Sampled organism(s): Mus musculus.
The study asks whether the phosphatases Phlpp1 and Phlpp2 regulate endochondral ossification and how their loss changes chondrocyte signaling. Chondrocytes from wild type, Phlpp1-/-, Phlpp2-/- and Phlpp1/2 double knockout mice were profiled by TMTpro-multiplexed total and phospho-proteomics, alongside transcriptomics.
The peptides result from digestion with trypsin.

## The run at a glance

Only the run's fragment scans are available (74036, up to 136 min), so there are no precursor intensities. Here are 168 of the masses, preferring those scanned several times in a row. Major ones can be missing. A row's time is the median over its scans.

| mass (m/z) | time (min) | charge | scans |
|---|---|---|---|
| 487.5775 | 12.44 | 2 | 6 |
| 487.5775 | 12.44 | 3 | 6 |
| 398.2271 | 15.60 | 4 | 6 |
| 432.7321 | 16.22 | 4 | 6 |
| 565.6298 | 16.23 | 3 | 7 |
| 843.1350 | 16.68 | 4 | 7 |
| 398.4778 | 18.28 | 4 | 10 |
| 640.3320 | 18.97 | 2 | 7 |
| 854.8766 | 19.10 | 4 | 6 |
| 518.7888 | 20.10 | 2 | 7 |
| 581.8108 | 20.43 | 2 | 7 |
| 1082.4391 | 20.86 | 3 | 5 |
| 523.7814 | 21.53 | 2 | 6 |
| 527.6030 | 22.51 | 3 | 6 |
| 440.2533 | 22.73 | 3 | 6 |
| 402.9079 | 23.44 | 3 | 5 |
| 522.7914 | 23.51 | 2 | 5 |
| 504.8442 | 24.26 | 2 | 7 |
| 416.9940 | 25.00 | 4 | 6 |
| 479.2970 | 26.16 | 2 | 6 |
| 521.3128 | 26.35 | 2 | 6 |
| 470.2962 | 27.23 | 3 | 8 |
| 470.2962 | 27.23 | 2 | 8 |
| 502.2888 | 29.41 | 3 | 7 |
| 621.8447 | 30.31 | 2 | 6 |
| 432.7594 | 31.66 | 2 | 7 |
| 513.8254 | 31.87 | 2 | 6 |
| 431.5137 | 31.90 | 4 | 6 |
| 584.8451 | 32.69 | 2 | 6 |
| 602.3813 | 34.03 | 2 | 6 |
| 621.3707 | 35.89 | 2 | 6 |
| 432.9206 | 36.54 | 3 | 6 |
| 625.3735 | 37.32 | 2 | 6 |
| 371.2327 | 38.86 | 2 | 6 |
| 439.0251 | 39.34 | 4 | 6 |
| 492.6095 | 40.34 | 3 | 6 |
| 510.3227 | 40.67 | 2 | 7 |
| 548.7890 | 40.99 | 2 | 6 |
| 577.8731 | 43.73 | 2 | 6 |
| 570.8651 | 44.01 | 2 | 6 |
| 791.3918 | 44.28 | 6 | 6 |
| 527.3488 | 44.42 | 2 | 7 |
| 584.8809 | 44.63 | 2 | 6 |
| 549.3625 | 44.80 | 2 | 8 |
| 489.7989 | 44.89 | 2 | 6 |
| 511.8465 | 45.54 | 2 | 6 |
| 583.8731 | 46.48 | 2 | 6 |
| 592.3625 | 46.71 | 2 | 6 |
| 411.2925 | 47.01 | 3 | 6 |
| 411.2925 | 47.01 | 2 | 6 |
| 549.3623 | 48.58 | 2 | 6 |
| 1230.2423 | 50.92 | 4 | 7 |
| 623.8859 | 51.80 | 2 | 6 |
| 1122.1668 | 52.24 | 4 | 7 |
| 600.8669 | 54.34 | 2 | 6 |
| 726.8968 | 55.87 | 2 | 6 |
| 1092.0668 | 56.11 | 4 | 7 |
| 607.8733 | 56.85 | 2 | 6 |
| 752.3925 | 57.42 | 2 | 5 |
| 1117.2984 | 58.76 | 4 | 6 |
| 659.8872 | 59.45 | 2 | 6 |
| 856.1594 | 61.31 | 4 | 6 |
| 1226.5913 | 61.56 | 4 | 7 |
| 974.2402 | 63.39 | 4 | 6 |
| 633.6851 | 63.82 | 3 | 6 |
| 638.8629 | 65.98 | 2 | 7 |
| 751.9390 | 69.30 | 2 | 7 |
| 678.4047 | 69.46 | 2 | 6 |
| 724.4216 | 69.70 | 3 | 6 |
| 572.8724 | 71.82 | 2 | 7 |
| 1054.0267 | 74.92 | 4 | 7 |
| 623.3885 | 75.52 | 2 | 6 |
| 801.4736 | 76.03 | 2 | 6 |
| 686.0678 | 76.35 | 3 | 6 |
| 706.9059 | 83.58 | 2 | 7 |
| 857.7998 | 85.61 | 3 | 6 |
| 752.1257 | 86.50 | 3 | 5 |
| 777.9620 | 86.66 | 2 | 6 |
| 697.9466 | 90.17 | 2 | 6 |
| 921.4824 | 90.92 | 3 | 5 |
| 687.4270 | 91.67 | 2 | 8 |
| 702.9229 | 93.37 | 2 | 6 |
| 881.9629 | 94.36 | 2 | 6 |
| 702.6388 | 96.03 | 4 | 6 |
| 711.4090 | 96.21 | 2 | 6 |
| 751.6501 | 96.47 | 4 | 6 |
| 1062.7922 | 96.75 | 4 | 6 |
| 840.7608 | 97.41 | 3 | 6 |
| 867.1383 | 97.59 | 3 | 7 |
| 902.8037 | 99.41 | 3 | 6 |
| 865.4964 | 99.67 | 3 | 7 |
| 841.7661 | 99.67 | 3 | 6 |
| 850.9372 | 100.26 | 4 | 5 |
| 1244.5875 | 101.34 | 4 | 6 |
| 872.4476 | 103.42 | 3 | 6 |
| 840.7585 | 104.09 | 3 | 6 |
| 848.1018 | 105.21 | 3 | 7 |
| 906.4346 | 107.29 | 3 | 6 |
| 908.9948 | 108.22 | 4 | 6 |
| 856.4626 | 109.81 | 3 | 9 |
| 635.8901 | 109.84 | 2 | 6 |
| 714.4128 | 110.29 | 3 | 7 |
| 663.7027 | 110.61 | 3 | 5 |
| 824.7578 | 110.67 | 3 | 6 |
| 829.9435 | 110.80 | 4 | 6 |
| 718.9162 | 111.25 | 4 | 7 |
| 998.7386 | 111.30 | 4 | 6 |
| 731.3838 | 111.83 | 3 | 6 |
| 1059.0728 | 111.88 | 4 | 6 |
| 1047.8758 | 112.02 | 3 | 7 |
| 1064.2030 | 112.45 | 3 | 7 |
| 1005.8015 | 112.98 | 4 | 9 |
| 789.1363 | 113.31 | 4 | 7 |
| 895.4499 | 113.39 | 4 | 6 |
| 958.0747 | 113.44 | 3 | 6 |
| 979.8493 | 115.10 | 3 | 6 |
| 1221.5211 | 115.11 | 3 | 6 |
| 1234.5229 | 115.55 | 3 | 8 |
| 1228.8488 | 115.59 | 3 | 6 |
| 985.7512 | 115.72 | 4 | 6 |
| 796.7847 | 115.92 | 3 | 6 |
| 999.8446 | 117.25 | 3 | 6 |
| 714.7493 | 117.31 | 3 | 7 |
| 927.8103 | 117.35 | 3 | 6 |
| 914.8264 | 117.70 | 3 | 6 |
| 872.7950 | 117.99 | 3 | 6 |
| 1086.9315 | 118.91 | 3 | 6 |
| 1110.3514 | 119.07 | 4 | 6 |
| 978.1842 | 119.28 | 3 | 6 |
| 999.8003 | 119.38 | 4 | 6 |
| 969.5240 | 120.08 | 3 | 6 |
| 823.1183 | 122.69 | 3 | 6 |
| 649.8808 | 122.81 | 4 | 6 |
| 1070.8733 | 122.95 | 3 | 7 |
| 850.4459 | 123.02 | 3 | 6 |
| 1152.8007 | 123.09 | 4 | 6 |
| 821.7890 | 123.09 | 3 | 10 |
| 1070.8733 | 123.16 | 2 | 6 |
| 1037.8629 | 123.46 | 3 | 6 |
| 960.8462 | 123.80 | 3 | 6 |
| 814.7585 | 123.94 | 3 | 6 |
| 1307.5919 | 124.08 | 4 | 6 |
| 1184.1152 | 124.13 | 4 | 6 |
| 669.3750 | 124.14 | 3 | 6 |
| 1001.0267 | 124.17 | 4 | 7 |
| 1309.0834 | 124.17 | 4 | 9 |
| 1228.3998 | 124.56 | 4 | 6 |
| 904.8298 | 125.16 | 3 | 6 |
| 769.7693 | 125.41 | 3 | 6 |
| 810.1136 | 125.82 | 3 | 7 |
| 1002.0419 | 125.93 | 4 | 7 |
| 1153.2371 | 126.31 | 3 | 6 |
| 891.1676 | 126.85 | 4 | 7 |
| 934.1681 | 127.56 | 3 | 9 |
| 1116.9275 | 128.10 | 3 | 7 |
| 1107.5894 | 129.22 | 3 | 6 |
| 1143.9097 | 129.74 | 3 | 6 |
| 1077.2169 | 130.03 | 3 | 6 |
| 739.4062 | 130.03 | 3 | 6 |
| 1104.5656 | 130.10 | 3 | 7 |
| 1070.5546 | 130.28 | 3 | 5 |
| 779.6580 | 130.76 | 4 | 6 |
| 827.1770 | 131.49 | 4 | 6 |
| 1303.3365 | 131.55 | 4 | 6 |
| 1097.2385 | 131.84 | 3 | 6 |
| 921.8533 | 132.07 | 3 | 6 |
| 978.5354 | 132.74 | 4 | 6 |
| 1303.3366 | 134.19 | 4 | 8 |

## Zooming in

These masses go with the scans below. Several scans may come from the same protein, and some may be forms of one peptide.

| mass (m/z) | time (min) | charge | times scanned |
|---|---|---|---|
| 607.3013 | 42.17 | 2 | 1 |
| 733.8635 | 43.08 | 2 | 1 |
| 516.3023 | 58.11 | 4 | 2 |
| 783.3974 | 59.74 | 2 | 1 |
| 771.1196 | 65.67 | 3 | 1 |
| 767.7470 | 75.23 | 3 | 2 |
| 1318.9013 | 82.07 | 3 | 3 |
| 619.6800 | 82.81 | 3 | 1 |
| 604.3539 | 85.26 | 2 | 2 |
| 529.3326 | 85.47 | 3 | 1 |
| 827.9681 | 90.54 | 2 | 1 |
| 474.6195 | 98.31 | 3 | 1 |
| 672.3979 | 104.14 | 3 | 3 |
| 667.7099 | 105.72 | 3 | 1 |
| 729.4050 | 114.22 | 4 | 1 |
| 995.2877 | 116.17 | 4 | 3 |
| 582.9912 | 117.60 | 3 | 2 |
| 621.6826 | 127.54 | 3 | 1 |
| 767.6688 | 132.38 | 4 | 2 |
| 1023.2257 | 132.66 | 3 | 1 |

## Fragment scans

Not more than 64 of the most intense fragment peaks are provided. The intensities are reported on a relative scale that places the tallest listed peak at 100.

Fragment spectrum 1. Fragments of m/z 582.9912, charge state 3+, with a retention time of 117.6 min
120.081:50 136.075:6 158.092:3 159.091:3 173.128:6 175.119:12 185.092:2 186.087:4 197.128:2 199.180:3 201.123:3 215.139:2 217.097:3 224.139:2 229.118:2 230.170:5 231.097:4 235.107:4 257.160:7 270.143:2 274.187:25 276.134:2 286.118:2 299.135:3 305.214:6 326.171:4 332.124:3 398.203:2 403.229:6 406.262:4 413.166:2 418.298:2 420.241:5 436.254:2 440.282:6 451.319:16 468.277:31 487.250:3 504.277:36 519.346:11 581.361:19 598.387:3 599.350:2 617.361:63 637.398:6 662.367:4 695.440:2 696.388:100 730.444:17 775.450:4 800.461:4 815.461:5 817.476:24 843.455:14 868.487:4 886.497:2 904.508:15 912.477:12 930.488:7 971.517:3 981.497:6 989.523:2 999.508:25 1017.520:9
Annotated peaks:
- 175.12: y1
- 274.19: y2
- 403.23: y3
- 504.28: y4
- 617.36: y5
- 730.44: y6
- 817.48: y7
- 904.51: y8
- 468.28: b1
- 581.36: b2
- 696.39: b3
- 843.46: b4
- 930.49: b5
- 1017.52: b6
- 158.09: y1-NH3
- 257.16: y2-NH3
- 487.25: y4-NH3
- 599.35: y5-H2O
- 886.50: y8-H2O
- 912.48: b5-H2O
- 999.51: b6-H2O
- 440.28: a1
- 815.46: a4
- 989.52: a6
- 173.13: int(SI-CO)
- 197.13: int(IT-H2O)
- 201.12: int(SI)
- 215.14: int(IT)
- 217.10: int(FS-H2O)
- 229.12: int(LD)
- 231.10: int(TE)
- 235.11: int(FS)
- 120.08: imm(F)
- 136.08: imm(Y)
- 305.21: intact tag
Proposed sequence: (tmtpro)-YLDFSSIITEVR - almost certain, 99%

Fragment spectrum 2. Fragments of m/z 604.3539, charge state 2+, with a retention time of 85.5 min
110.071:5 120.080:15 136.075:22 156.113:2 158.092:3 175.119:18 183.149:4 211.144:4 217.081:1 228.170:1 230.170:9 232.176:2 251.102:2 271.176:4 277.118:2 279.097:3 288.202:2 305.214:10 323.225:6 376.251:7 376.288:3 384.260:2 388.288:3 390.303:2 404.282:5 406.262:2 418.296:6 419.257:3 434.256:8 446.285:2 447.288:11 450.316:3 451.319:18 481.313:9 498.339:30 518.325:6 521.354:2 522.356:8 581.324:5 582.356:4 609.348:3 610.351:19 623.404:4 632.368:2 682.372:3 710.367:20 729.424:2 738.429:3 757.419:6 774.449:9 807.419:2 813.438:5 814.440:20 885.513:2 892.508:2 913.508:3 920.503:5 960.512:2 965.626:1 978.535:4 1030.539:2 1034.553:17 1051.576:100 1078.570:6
Annotated peaks:
- 175.12: y1
- 288.20: y2
- 498.34: y4
- 774.45: y6
- 434.26: b1
- 581.32: b2
- 710.37: b3
- 807.42: b4
- 920.50: b5
- 158.09: y1-NH3
- 271.18: y2-NH3
- 384.26: y3-NH3
- 481.31: y4-NH3
- 610.35: y5-NH3
- 757.42: y6-NH3
- 406.26: a1
- 682.37: a3
- 892.51: a5
- 120.08: imm(F)
- 305.21: intact tag
Proposed sequence: (tmtpro)-EFEPLLR - almost certain, 99%
Further peaks fit a co-eluting peptide: (tmtpro)-AAYFGVYDTAK(tmtpro)/3 at m/z 605.34, with b2 447.29, y1 451.32, y2 522.36, y3 623.40, y4 738.43, b5 814.44, b6 913.51

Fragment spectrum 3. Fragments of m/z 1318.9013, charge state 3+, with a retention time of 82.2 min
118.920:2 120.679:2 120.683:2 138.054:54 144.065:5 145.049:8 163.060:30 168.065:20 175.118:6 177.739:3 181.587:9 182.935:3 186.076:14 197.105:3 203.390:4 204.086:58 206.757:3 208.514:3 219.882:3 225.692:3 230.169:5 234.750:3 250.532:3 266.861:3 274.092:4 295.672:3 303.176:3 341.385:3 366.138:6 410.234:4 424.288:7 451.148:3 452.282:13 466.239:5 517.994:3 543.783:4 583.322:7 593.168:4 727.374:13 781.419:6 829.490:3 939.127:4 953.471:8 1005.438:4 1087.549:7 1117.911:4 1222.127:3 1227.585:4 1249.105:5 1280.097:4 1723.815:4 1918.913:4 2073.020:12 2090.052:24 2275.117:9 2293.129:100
Annotated peaks:
- 175.12: y1
- 303.18: y2
- 466.24: y3
- 781.42: y6
- 452.28: b1
- 583.32: b2
- 727.37: b4
- 953.47: b6
- 424.29: a1
- 138.05: HexNAc fragment oxonium
- 144.07: HexNAc fragment oxonium
- 168.07: HexNAc-2H2O oxonium
- 186.08: HexNAc-H2O oxonium
- 204.09: HexNAc oxonium
- 366.14: HexHexNAc oxonium
- 2090.05: Y0
- 2293.13: Y1
Proposed sequence: (tmtpro)-FMGSPEIN(HexNAc2Hex9)ETTLYQR - highly likely, 90%

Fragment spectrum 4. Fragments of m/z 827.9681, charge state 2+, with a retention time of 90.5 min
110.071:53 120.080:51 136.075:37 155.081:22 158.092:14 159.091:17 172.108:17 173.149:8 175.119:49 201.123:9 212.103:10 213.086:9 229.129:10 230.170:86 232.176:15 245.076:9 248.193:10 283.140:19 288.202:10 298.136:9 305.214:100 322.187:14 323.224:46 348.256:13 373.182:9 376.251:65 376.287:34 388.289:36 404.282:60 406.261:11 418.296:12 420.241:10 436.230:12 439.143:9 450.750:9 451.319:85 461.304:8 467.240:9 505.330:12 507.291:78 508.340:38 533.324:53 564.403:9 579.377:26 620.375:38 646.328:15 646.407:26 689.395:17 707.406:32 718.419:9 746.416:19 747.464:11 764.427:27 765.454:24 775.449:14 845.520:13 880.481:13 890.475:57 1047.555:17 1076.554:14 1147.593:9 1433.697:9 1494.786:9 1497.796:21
Annotated peaks:
- 451.32: y1
- 508.34: y2
- 579.38: y3
- 765.45: y4
- 880.48: y5
- 404.28: b1
- 533.32: b2
- 646.41: b3
- 775.45: b4
- 890.48: b5
- 1076.55: b6
- 1147.59: b7
- 376.29: a1
- 505.33: a2
- 159.09: imm(W)
- 305.21: intact tag
Proposed sequence: (tmtpro)-VELEDWAGK(tmtpro) - almost certain, 99%

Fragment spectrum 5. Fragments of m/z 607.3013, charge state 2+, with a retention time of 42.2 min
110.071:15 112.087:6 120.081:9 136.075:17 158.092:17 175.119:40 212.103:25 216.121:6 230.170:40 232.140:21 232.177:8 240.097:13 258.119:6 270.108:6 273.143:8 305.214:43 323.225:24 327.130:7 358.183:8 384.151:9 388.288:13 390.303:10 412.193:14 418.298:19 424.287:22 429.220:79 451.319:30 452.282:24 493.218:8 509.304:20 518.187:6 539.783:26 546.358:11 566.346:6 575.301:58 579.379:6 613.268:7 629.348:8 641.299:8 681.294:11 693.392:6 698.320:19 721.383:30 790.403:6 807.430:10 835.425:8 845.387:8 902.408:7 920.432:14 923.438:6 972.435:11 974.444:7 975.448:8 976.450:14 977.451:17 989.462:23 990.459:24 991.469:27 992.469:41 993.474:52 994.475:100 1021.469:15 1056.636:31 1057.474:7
Annotated peaks:
- 175.12: y1
- 232.14: y2
- 493.22: y4
- 452.28: b1
- 509.30: b2
- 721.38: b4
- 835.43: b5
- 158.09: y1-NH3
- 429.22: y4-CH4SO
- 641.30: y6-CH4SO
- 698.32: y7-CH4SO
- 1021.47: b7-H2O
- 424.29: a1
- 693.39: a4
- 807.43: a5
- 575.30: prec-CH4SO++
- 112.09: imm(R-NH3)
- 120.08: imm(F)
- 305.21: intact tag
Proposed sequence: (tmtpro)-FGPDNM(ox)GR - almost certain, 99%

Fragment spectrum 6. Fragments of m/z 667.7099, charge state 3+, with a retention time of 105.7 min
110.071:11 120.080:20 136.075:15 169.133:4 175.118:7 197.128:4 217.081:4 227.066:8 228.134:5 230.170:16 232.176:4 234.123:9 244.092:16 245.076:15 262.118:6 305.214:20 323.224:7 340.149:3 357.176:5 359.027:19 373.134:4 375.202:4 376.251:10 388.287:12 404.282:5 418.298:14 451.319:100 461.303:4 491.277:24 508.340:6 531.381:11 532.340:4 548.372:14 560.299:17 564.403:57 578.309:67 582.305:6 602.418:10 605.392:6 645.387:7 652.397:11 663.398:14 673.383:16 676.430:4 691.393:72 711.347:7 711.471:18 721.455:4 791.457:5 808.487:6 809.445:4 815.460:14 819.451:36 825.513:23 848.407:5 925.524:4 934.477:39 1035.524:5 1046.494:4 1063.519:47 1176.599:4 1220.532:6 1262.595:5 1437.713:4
Annotated peaks:
- 451.32: y1
- 564.40: y2
- 711.47: y3
- 825.51: y4
- 376.25: b1
- 491.28: b2
- 578.31: b3
- 691.39: b4
- 819.45: b5
- 934.48: b6
- 1063.52: b7
- 1176.60: b8
- 1437.71: b10
- 808.49: y4-NH3
- 560.30: b3-H2O
- 673.38: b4-H2O
- 1046.49: b7-NH3
- 663.40: a4
- 791.46: a5
- 1035.52: a7
- 217.08: int(DE-CO)
- 227.07: int(DE-H2O)
- 228.13: int(IN)
- 234.12: int(NF-CO)
- 244.09: int(QD)
- 245.08: int(DE)
- 262.12: int(NF)
- 357.18: int(LQD)
- 373.13: int(QDE)
- 375.20: int(INF)
- 120.08: imm(F)
- 305.21: intact tag
Proposed sequence: (tmtpro)-ADSLQDEINFLK(tmtpro) - almost certain, 99%

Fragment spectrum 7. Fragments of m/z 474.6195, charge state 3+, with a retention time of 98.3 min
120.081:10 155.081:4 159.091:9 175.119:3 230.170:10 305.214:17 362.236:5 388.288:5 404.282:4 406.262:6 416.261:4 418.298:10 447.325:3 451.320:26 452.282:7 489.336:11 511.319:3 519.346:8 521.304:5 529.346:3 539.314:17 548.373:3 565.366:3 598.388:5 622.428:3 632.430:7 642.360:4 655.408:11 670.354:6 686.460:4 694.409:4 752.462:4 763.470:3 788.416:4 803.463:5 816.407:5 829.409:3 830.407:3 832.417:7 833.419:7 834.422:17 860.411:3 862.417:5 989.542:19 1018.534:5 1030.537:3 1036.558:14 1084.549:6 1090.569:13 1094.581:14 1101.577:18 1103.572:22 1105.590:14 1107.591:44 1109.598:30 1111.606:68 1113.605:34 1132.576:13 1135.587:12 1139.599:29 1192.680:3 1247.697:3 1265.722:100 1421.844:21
Annotated peaks:
- 175.12: y1
- 416.26: y4
- 529.35: y5
- 418.30: b1
- 565.37: b2
- 694.41: b3
- 1421.84: prec
- 120.08: imm(F)
- 305.21: intact tag
Proposed sequence: (tmtpro)-IFEAQIAGLR - more likely than not, 65%; or anything else - less likely, 35%

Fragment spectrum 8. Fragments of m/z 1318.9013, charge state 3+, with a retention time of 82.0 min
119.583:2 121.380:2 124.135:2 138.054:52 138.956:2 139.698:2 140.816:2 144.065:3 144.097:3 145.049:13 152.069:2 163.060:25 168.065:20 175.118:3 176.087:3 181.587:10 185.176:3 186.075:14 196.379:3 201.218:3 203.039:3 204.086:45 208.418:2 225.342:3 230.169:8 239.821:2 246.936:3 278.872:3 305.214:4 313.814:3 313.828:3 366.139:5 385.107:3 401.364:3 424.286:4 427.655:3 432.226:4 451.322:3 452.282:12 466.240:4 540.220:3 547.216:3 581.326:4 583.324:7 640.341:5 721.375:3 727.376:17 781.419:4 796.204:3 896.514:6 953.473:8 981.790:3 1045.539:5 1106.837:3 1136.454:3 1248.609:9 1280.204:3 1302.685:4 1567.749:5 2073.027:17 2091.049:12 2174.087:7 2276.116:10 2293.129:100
Annotated peaks:
- 175.12: y1
- 466.24: y3
- 781.42: y6
- 452.28: b1
- 583.32: b2
- 640.34: b3
- 727.38: b4
- 953.47: b6
- 1248.61: y10-H2O
- 424.29: a1
- 138.05: HexNAc fragment oxonium
- 144.07: HexNAc fragment oxonium
- 168.07: HexNAc-2H2O oxonium
- 186.08: HexNAc-H2O oxonium
- 204.09: HexNAc oxonium
- 366.14: HexHexNAc oxonium
- 1045.54: Y0++
- 2293.13: Y1
- 305.21: intact tag
Proposed sequence: (tmtpro)-FMGSPEIN(HexNAc2Hex9)ETTLYQR - highly likely, 90%

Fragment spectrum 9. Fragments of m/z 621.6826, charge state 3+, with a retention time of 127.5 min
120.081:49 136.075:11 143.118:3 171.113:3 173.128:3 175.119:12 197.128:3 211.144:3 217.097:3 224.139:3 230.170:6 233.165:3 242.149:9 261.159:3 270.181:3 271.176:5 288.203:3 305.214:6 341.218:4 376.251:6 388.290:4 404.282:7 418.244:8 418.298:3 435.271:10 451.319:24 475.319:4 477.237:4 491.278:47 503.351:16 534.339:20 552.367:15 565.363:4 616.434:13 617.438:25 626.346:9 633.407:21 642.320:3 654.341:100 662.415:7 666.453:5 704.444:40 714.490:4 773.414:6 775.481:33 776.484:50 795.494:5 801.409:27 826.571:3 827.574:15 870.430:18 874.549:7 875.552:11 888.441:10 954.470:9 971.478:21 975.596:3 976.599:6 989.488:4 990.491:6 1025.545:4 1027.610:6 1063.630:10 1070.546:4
Annotated peaks:
- 175.12: y1
- 288.20: y2
- 435.27: y3
- 534.34: y4
- 633.41: y5
- 704.44: y6
- 775.48: y7
- 874.55: y8
- 975.60: y9
- 376.25: b1
- 491.28: b2
- 654.34: b3
- 801.41: b4
- 888.44: b5
- 989.49: b6
- 271.18: y2-NH3
- 418.24: y3-NH3
- 870.43: b5-H2O
- 971.48: b6-H2O
- 1070.55: b7-H2O
- 626.35: a3
- 773.41: a4
- 143.12: int(VA-CO)
- 171.11: int(VA)
- 233.17: int(FL-CO)
- 242.15: int(VAA)
- 261.16: int(FL)
- 270.18: int(AVV)
- 341.22: int(VAAV)
- 120.08: imm(F)
- 136.08: imm(Y)
- 305.21: intact tag
Proposed sequence: (tmtpro)-ADYFSTVAAVVFLR - almost certain, 99%

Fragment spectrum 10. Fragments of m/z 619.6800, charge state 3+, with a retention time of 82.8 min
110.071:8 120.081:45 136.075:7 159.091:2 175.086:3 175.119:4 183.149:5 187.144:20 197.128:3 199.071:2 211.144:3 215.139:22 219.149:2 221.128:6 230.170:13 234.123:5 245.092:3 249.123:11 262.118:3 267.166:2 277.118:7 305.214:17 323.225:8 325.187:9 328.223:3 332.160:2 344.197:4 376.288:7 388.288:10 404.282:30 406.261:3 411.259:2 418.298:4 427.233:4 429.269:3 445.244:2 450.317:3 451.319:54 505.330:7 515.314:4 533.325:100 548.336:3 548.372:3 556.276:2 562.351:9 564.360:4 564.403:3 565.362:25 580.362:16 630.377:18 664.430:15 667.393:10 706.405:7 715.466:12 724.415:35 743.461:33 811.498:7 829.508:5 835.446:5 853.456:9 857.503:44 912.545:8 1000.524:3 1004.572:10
Annotated peaks:
- 451.32: y1
- 580.36: y2
- 667.39: y3
- 724.42: y4
- 853.46: y5
- 427.23: y5++
- 1000.52: y6
- 404.28: b1
- 533.33: b2
- 630.38: b3
- 743.46: b4
- 857.50: b5
- 1004.57: b6
- 562.35: y2-H2O
- 706.41: y4-H2O
- 835.45: y5-H2O
- 515.31: b2-H2O
- 376.29: a1
- 505.33: a2
- 715.47: a4
- 829.51: a5
- 183.15: int(PL-CO)
- 211.14: int(PL)
- 234.12: int(NF-CO)
- 249.12: int(FE-CO)
- 262.12: int(NF)
- 277.12: int(FE)
- 325.19: int(PLN)
- 120.08: imm(F)
- 305.21: intact tag
Proposed sequence: (tmtpro)-VEPLNFEGSEK(tmtpro) - almost certain, 99%

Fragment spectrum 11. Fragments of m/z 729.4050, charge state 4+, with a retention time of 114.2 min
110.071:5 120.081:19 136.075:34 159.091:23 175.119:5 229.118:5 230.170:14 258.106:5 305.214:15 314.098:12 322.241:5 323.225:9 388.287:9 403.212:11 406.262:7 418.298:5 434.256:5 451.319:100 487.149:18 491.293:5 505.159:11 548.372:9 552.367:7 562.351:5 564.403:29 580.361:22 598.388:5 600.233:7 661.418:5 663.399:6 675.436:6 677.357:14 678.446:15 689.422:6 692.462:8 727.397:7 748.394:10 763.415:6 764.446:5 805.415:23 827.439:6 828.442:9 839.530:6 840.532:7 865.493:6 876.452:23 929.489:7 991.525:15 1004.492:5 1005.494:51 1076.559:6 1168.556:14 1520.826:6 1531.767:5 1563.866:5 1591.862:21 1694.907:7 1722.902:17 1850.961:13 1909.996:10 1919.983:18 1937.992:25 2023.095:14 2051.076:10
Annotated peaks:
- 451.32: y1
- 564.40: y2
- 678.45: y3
- 434.26: b1
- 763.42: b4
- 991.53: b6
- 1520.83: b10
- 1591.86: b11
- 1722.90: b12
- 1850.96: b13
- 1937.99: b14
- 2051.08: b15
- 661.42: y3-NH3
- 1919.98: b14-H2O
- 406.26: a1
- 1563.87: a11
- 1694.91: a12
- 1910.00: a14
- 2023.10: a15
- 229.12: int(DL)
- 136.08: imm(Y)
- 159.09: imm(W)
- 305.21: intact tag
Proposed sequence: (tmtpro)-ELTDLDYRPIAMQSLWNIK(tmtpro) - almost certain, 99%
Further peaks fit a co-eluting peptide: (tmtpro)-WGEAGAEYVVESTGVFTTM(ox)EK(tmtpro)/4 at m/z 729.62, with y2 580.36, b3 677.36, y3 727.40, b4 748.39, b5 805.42, y4 828.44, b6 876.45, y5 929.49, b7 1005.49, y6 1076.56, b8 1168.56

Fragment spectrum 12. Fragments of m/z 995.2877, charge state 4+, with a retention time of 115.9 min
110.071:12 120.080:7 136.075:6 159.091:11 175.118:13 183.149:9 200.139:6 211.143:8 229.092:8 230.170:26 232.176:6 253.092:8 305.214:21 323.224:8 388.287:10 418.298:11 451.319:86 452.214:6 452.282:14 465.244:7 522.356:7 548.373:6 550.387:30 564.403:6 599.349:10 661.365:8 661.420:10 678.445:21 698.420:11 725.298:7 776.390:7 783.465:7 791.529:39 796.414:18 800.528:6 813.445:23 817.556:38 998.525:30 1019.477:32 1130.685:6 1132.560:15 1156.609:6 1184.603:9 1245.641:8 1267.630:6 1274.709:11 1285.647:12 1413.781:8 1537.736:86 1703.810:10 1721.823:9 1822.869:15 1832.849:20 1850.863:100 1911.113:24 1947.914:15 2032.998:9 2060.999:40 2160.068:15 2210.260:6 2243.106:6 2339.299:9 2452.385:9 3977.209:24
Annotated peaks:
- 451.32: y1
- 550.39: y2
- 678.45: y3
- 791.53: y4
- 452.28: b1
- 599.35: b2
- 698.42: b3
- 813.45: b4
- 998.53: b6
- 1184.60: b7
- 1285.65: b8
- 1537.74: b10
- 1721.82: b12
- 1850.86: b13
- 1947.91: b14
- 2061.00: b15
- 2160.07: b16
- 661.42: y3-NH3
- 1267.63: b8-H2O
- 1703.81: b12-H2O
- 1832.85: b13-H2O
- 2243.11: b17-H2O
- 1156.61: a7
- 1822.87: a13
- 2033.00: a15
- 183.15: int(PI-CO)
- 211.14: int(PI)
- 229.09: int(NN)
- 253.09: int(HD)
- 110.07: imm(H)
- 120.08: imm(F)
- 159.09: imm(W)
- 305.21: intact tag
Proposed sequence: (tmtpro)-FFVDGQWTHDPSEPIVTSQLGTVNNIIQVK(tmtpro) - almost certain, 99%

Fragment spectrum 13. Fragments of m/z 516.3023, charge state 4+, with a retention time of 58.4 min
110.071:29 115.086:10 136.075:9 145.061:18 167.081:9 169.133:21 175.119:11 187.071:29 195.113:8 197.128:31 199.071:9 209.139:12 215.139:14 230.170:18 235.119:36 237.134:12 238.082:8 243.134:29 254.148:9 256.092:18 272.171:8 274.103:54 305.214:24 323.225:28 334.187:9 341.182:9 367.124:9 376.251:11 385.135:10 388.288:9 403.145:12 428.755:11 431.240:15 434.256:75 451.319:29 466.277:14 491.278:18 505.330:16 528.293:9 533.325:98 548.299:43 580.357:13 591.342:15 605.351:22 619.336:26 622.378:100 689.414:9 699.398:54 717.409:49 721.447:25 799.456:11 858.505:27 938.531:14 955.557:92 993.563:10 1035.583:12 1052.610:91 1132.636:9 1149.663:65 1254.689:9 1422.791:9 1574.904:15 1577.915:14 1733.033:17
Annotated peaks:
- 175.12: y1
- 272.17: y2
- 622.38: y5
- 721.45: y6
- 858.51: y7
- 955.56: y8
- 1052.61: y9
- 1149.66: y10
- 434.26: b1
- 533.33: b2
- 717.41: b4
- 605.35: y5-NH3
- 938.53: y8-NH3
- 1035.58: y9-NH3
- 1132.64: y10-NH3
- 699.40: b4-H2O
- 505.33: a2
- 689.41: a4
- 169.13: int(VP-CO)
- 195.11: int(PP)
- 197.13: int(VP)
- 209.14: int(HV-CO)
- 235.12: int(PH)
- 237.13: int(HV)
- 334.19: int(PHV)
- 431.24: int(PPHV)
- 528.29: int(PPPHV)
- 110.07: imm(H)
- 305.21: intact tag
Proposed sequence: (tmtpro)-EVPSPVPPPHVPPRPR - almost certain, 99%

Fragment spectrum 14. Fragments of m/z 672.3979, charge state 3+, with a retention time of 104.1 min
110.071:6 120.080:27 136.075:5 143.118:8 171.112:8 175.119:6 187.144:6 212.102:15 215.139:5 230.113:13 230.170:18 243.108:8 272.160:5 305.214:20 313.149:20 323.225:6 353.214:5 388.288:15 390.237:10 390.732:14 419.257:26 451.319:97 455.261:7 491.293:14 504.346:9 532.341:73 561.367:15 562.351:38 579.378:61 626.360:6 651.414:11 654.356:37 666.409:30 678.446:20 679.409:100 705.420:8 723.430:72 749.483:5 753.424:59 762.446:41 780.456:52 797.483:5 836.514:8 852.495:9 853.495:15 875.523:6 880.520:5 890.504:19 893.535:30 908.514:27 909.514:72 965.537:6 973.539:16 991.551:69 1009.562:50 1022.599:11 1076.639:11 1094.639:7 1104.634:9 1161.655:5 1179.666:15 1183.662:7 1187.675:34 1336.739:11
Annotated peaks:
- 451.32: y1
- 579.38: y2
- 666.41: y3
- 723.43: y4
- 836.51: y5
- 893.54: y6
- 419.26: b1
- 532.34: b2
- 679.41: b3
- 780.46: b4
- 908.51: b5
- 1009.56: b6
- 1179.67: b8
- 561.37: y2-H2O
- 562.35: y2-NH3
- 705.42: y4-H2O
- 353.21: y4-H2O++
- 875.52: y6-H2O
- 762.45: b4-H2O
- 890.50: b5-H2O
- 991.55: b6-H2O
- 1104.63: b7-H2O
- 1161.66: b8-H2O
- 504.35: a2
- 651.41: a3
- 880.52: a5
- 143.12: int(LG-CO)
- 171.11: int(LG)
- 187.14: int(TL-CO)
- 212.10: int(TQ-H2O)
- 215.14: int(TL)
- 230.11: int(TQ)
- 272.16: int(TLG)
- 120.08: imm(F)
- 305.21: intact tag
Proposed sequence: (tmtpro)-NLFTQTLGLGSQK(tmtpro) - almost certain, 99%

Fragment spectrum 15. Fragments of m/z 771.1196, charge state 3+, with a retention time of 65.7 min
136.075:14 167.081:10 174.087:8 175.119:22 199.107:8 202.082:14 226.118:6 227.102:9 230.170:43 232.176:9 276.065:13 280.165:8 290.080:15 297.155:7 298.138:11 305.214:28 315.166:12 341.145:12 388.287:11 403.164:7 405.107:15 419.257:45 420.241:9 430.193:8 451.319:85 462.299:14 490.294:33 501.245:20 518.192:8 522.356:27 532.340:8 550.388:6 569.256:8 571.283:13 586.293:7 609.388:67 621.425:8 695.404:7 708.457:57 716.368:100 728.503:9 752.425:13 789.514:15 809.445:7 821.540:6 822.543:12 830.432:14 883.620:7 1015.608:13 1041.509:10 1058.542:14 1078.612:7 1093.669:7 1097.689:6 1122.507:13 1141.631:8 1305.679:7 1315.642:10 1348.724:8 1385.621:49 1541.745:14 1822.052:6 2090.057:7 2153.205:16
Annotated peaks:
- 451.32: y1
- 883.62: y2
- 1822.05: y10
- 419.26: b1
- 490.29: b2
- 830.43: b5
- 1058.54: b7
- 1315.64: b9
- 1041.51: b7-NH3
- 462.30: a2
- 298.14: int(APE)
- 341.15: int(PEN)
- 569.26: int(PENLD)
- 305.21: intact tag
Proposed sequence: (tmtpro)-NAPENLDEQIK(tmtpro)K(tmtpro) - almost certain, 99%

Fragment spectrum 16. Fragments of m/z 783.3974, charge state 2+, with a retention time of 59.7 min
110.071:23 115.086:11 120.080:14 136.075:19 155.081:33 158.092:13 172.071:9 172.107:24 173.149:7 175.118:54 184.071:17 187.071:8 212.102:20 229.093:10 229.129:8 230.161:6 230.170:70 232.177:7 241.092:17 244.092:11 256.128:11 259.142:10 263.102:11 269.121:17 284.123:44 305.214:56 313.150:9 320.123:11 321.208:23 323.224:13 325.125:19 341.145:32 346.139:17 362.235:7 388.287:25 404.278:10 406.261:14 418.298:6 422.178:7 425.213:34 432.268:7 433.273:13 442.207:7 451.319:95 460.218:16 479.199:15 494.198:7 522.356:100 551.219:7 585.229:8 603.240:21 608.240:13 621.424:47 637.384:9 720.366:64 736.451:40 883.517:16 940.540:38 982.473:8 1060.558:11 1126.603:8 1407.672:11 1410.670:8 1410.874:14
Annotated peaks:
- 451.32: y1
- 522.36: y2
- 621.42: y3
- 736.45: y4
- 883.52: y5
- 940.54: y6
- 1126.60: y8
- 172.07: b3
- 229.09: b4
- 325.13: b6-H2O
- 422.18: b7-H2O
- 479.20: b8-H2O
- 608.24: b9-H2O
- 212.10: int(GGP)
- 244.09: int(GEG)
- 269.12: int(GGGP)
- 284.12: int(PGE)
- 320.12: int(GFD)
- 341.15: int(GPGE)
- 603.24: int(PGEGFD)
- 120.08: imm(F)
- 305.21: intact tag
Proposed sequence: GGGGGGPGEGFDVAK(tmtpro) - almost certain, 99%

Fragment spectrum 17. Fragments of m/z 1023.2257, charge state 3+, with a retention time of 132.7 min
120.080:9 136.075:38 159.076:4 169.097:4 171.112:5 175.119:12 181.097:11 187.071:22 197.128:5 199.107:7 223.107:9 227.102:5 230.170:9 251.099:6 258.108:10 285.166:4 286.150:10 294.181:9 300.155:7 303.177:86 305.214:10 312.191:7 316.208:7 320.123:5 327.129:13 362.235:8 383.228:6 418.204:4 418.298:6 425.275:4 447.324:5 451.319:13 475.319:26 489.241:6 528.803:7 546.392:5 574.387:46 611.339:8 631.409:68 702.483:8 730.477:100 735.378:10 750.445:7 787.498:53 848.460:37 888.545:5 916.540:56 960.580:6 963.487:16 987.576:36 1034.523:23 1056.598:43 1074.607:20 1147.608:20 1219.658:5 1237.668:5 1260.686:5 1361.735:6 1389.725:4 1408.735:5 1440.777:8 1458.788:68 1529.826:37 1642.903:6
Annotated peaks:
- 175.12: y1
- 303.18: y2
- 418.20: y3
- 489.24: y4
- 735.38: y6
- 848.46: y7
- 963.49: y8
- 1034.52: y9
- 1147.61: y10
- 1260.69: y11
- 1361.74: y12
- 1458.79: y13
- 1529.83: y14
- 1642.90: y15
- 362.24: b1
- 475.32: b2
- 574.39: b3
- 631.41: b4
- 730.48: b5
- 787.50: b6
- 916.54: b7
- 987.58: b8
- 1074.61: b9
- 1237.67: b10
- 285.17: y2-H2O
- 286.15: y2-NH3
- 1440.78: y13-H2O
- 1056.60: b9-H2O
- 1219.66: b10-H2O
- 447.32: a2
- 546.39: a3
- 702.48: a5
- 888.55: a7
- 159.08: int(AS)
- 169.10: int(AP)
- 171.11: int(VA)
- 181.10: int(PT-H2O)
- 187.07: int(GE)
- 199.11: int(PT)
- 258.11: int(GEA)
- 294.18: int(PTL-H2O)
- 300.16: int(IAD)
- 312.19: int(PTL)
- 383.23: int(TIAP)
- 425.28: int(PTLI)
- 611.34: int(PTLIAD)
- 120.08: imm(F)
- 136.08: imm(Y)
- 305.21: intact tag
Proposed sequence: (tmtpro)-GLVGVGEASYSTIAPTLIADLFVADQR - almost certain, 99%

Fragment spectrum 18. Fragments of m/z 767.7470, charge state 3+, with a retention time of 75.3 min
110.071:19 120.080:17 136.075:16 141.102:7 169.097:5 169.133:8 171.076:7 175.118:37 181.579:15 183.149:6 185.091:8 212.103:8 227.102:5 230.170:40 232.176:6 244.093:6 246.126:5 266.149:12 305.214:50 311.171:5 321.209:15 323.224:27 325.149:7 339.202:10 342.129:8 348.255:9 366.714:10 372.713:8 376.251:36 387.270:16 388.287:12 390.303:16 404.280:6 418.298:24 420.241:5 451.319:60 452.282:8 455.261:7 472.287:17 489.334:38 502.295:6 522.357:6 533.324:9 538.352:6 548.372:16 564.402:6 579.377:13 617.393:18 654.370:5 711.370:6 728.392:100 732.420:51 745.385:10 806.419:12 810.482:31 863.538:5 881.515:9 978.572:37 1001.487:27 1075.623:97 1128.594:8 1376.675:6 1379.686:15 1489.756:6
Annotated peaks:
- 175.12: y1
- 472.29: y4
- 810.48: y7
- 881.52: y8
- 978.57: y9
- 1075.62: y10
- 376.25: b1
- 489.33: b2
- 617.39: b3
- 732.42: b4
- 455.26: y4-NH3
- 348.26: a1
- 266.15: int(APP)
- 339.20: int(PLQ)
- 305.21: intact tag
Proposed sequence: (tmtpro)-ALQDM(ox)SSTAPPAPLQPSIR at M+1 - almost certain, 99%

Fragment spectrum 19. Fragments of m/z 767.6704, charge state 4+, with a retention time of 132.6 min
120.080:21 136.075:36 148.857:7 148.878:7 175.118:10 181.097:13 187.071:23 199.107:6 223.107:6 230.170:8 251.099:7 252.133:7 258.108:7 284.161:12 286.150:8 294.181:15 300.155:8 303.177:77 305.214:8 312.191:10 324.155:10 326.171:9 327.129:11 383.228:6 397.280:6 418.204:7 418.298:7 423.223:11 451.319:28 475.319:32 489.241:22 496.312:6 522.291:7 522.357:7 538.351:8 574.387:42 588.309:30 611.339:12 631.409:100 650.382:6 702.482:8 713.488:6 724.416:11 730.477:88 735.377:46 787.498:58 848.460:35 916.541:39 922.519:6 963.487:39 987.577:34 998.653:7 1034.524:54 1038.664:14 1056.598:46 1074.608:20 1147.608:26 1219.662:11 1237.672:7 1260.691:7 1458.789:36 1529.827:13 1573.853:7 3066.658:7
Same neutral mass as scan 17, at another charge and at about the same time. Recurring here: scan 17's y6, y7, y8, y9, y10, y11, y13 and y14.
Annotated peaks:
- 175.12: y1
- 303.18: y2
- 418.20: y3
- 489.24: y4
- 588.31: y5
- 735.38: y6
- 848.46: y7
- 963.49: y8
- 1034.52: y9
- 1147.61: y10
- 1260.69: y11
- 1458.79: y13
- 1529.83: y14
- 475.32: b2
- 574.39: b3
- 631.41: b4
- 730.48: b5
- 787.50: b6
- 916.54: b7
- 987.58: b8
- 1074.61: b9
- 1237.67: b10
- 286.15: y2-NH3
- 1056.60: b9-H2O
- 1219.66: b10-H2O
- 702.48: a5
- 181.10: int(PT-H2O)
- 187.07: int(GE)
- 199.11: int(PT)
- 258.11: int(GEA)
- 294.18: int(PTL-H2O)
- 300.16: int(IAD)
- 312.19: int(PTL)
- 383.23: int(TIAP)
- 496.31: int(PTLIA)
- 611.34: int(PTLIAD)
- 120.08: imm(F)
- 136.08: imm(Y)
- 305.21: intact tag
Proposed sequence: (tmtpro)-GLVGVGEASYSTIAPTLIADLFVADQR - almost certain, 98%

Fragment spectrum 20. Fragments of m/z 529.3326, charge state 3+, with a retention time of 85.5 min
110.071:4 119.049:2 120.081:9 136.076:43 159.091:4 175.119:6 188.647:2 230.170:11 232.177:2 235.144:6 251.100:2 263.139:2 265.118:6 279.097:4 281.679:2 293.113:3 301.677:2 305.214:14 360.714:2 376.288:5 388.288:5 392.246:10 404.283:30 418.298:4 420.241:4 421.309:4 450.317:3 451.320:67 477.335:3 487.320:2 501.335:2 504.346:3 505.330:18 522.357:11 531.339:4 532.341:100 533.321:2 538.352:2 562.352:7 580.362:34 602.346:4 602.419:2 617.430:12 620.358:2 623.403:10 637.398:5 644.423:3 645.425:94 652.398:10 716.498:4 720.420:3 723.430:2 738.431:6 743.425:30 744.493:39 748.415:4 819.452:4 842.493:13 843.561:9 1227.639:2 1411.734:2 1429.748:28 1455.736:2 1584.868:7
Annotated peaks:
- 451.32: y1
- 580.36: y2
- 743.43: y3
- 842.49: y4
- 404.28: b1
- 532.34: b2
- 645.43: b3
- 744.49: b4
- 843.56: b5
- 562.35: y2-H2O
- 281.68: y2-H2O++
- 376.29: a1
- 504.35: a2
- 617.43: a3
- 716.50: a4
- 235.14: int(VY-CO)
- 263.14: int(VY)
- 265.12: int(YE-CO)
- 293.11: int(YE)
- 136.08: imm(Y)
- 305.21: intact tag
Proposed sequence: (tmtpro)-VQIVVYEK(tmtpro) - almost certain, 99%

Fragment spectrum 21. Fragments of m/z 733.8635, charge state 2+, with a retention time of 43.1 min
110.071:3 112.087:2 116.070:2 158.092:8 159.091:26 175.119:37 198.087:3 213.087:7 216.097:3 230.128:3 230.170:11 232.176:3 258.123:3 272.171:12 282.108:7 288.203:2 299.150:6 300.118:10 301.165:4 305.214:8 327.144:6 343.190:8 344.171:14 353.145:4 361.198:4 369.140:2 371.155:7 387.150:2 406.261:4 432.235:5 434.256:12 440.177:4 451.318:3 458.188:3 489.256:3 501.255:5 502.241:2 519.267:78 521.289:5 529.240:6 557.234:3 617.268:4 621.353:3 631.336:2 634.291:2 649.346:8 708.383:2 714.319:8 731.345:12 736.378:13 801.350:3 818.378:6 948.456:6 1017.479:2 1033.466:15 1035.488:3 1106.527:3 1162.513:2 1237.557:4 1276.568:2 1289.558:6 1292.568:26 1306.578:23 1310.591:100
Annotated peaks:
- 175.12: y1
- 361.20: y2
- 432.24: y3
- 519.27: y4
- 634.29: y5
- 731.35: y6
- 818.38: y7
- 1033.47: y9
- 434.26: b1
- 521.29: b2
- 649.35: b3
- 736.38: b4
- 948.46: b6
- 1035.49: b7
- 1106.53: b8
- 158.09: y1-NH3
- 344.17: y2-NH3
- 501.26: y4-H2O
- 502.24: y4-NH3
- 617.27: y5-NH3
- 714.32: y6-NH3
- 801.35: y7-NH3
- 631.34: b3-H2O
- 1017.48: b7-H2O
- 406.26: a1
- 621.35: a3
- 708.38: a4
- 198.09: int(SQ-H2O)
- 213.09: int(PD)
- 216.10: int(SQ)
- 230.13: int(AW-CO)
- 258.12: int(AW)
- 282.11: int(SPD-H2O)
- 300.12: int(SPD)
- 371.16: int(PDSA)
- 387.15: int(SPDS)
- 557.23: int(PDSAW)
- 112.09: imm(R-NH3)
- 159.09: imm(W)
- 305.21: intact tag
Proposed sequence: (tmtpro)-ESQSPDSAWR - almost certain, 99%

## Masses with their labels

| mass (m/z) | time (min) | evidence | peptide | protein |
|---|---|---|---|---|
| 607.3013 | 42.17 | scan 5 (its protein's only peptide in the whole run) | (tmtpro)-FGPDNM(ox)GR | Akap8 (rests on one peptide) |
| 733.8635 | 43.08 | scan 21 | (tmtpro)-ESQSPDSAWR | Sorbs2 |
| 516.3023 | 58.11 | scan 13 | (tmtpro)-EVPSPVPPPHVPPRPR | Sorbs2 |
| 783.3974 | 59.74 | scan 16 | GGGGGGPGEGFDVAK(tmtpro) | Drg1 |
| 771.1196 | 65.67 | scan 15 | (tmtpro)-NAPENLDEQIK(tmtpro)K(tmtpro) | Acad9 |
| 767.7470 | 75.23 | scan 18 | (tmtpro)-ALQDM(ox)SSTAPPAPLQPSIR at M+1 | Inppl1 |
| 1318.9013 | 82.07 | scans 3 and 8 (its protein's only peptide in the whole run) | (tmtpro)-FMGSPEIN(HexNAc2Hex9)ETTLYQR | Timp1 (rests on one peptide) |
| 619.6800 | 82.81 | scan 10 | (tmtpro)-VEPLNFEGSEK(tmtpro) | Hexb |
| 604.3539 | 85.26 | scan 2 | (tmtpro)-EFEPLLR | Inppl1 (or a close relative) |
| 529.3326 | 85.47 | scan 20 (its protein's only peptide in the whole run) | (tmtpro)-VQIVVYEK(tmtpro) | Pcyox1l (rests on one peptide) |
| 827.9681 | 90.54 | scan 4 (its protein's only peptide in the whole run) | (tmtpro)-VELEDWAGK(tmtpro) | Fga (rests on one peptide) |
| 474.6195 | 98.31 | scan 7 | (tmtpro)-IFEAQIAGLR (uncertain) | Krt7 (or a close relative), if the peptide is right |
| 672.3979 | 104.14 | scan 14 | (tmtpro)-NLFTQTLGLGSQK(tmtpro) | Sirt2 |
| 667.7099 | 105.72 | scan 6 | (tmtpro)-ADSLQDEINFLK(tmtpro) | Krt7 (or a close relative) |
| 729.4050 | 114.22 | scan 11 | (tmtpro)-ELTDLDYRPIAMQSLWNIK(tmtpro) | Inppl1 |
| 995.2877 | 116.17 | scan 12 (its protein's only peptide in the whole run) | (tmtpro)-FFVDGQWTHDPSEPIVTSQLGTVNNIIQVK(tmtpro) | Prkab1 (rests on one peptide) |
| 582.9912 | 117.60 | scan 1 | (tmtpro)-YLDFSSIITEVR | - |
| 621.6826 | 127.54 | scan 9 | (tmtpro)-ADYFSTVAAVVFLR | Rpa1 |
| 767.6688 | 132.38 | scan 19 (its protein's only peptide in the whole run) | (tmtpro)-GLVGVGEASYSTIAPTLIADLFVADQR | Spns1 (rests on one peptide) |
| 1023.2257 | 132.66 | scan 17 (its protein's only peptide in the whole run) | (tmtpro)-GLVGVGEASYSTIAPTLIADLFVADQR | Spns1 (rests on one peptide) |

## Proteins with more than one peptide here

- Scans 2, 11 and 18: 3 peptides of Phosphatidylinositol 3,4,5-trisphosphate 5-phosphatase 2 (Inppl1, Q6P549). These scans cover residues 285-303, 492-510 and 628-634 of its 1257 residues. 1 of the peptides could also come from a close relative.
- Scans 13 and 21: 2 peptides of Sorbin and SH3 domain-containing protein 2 (Sorbs2, Q3UTJ2). These scans cover residues 37-46 and 248-263 of its 1180 residues.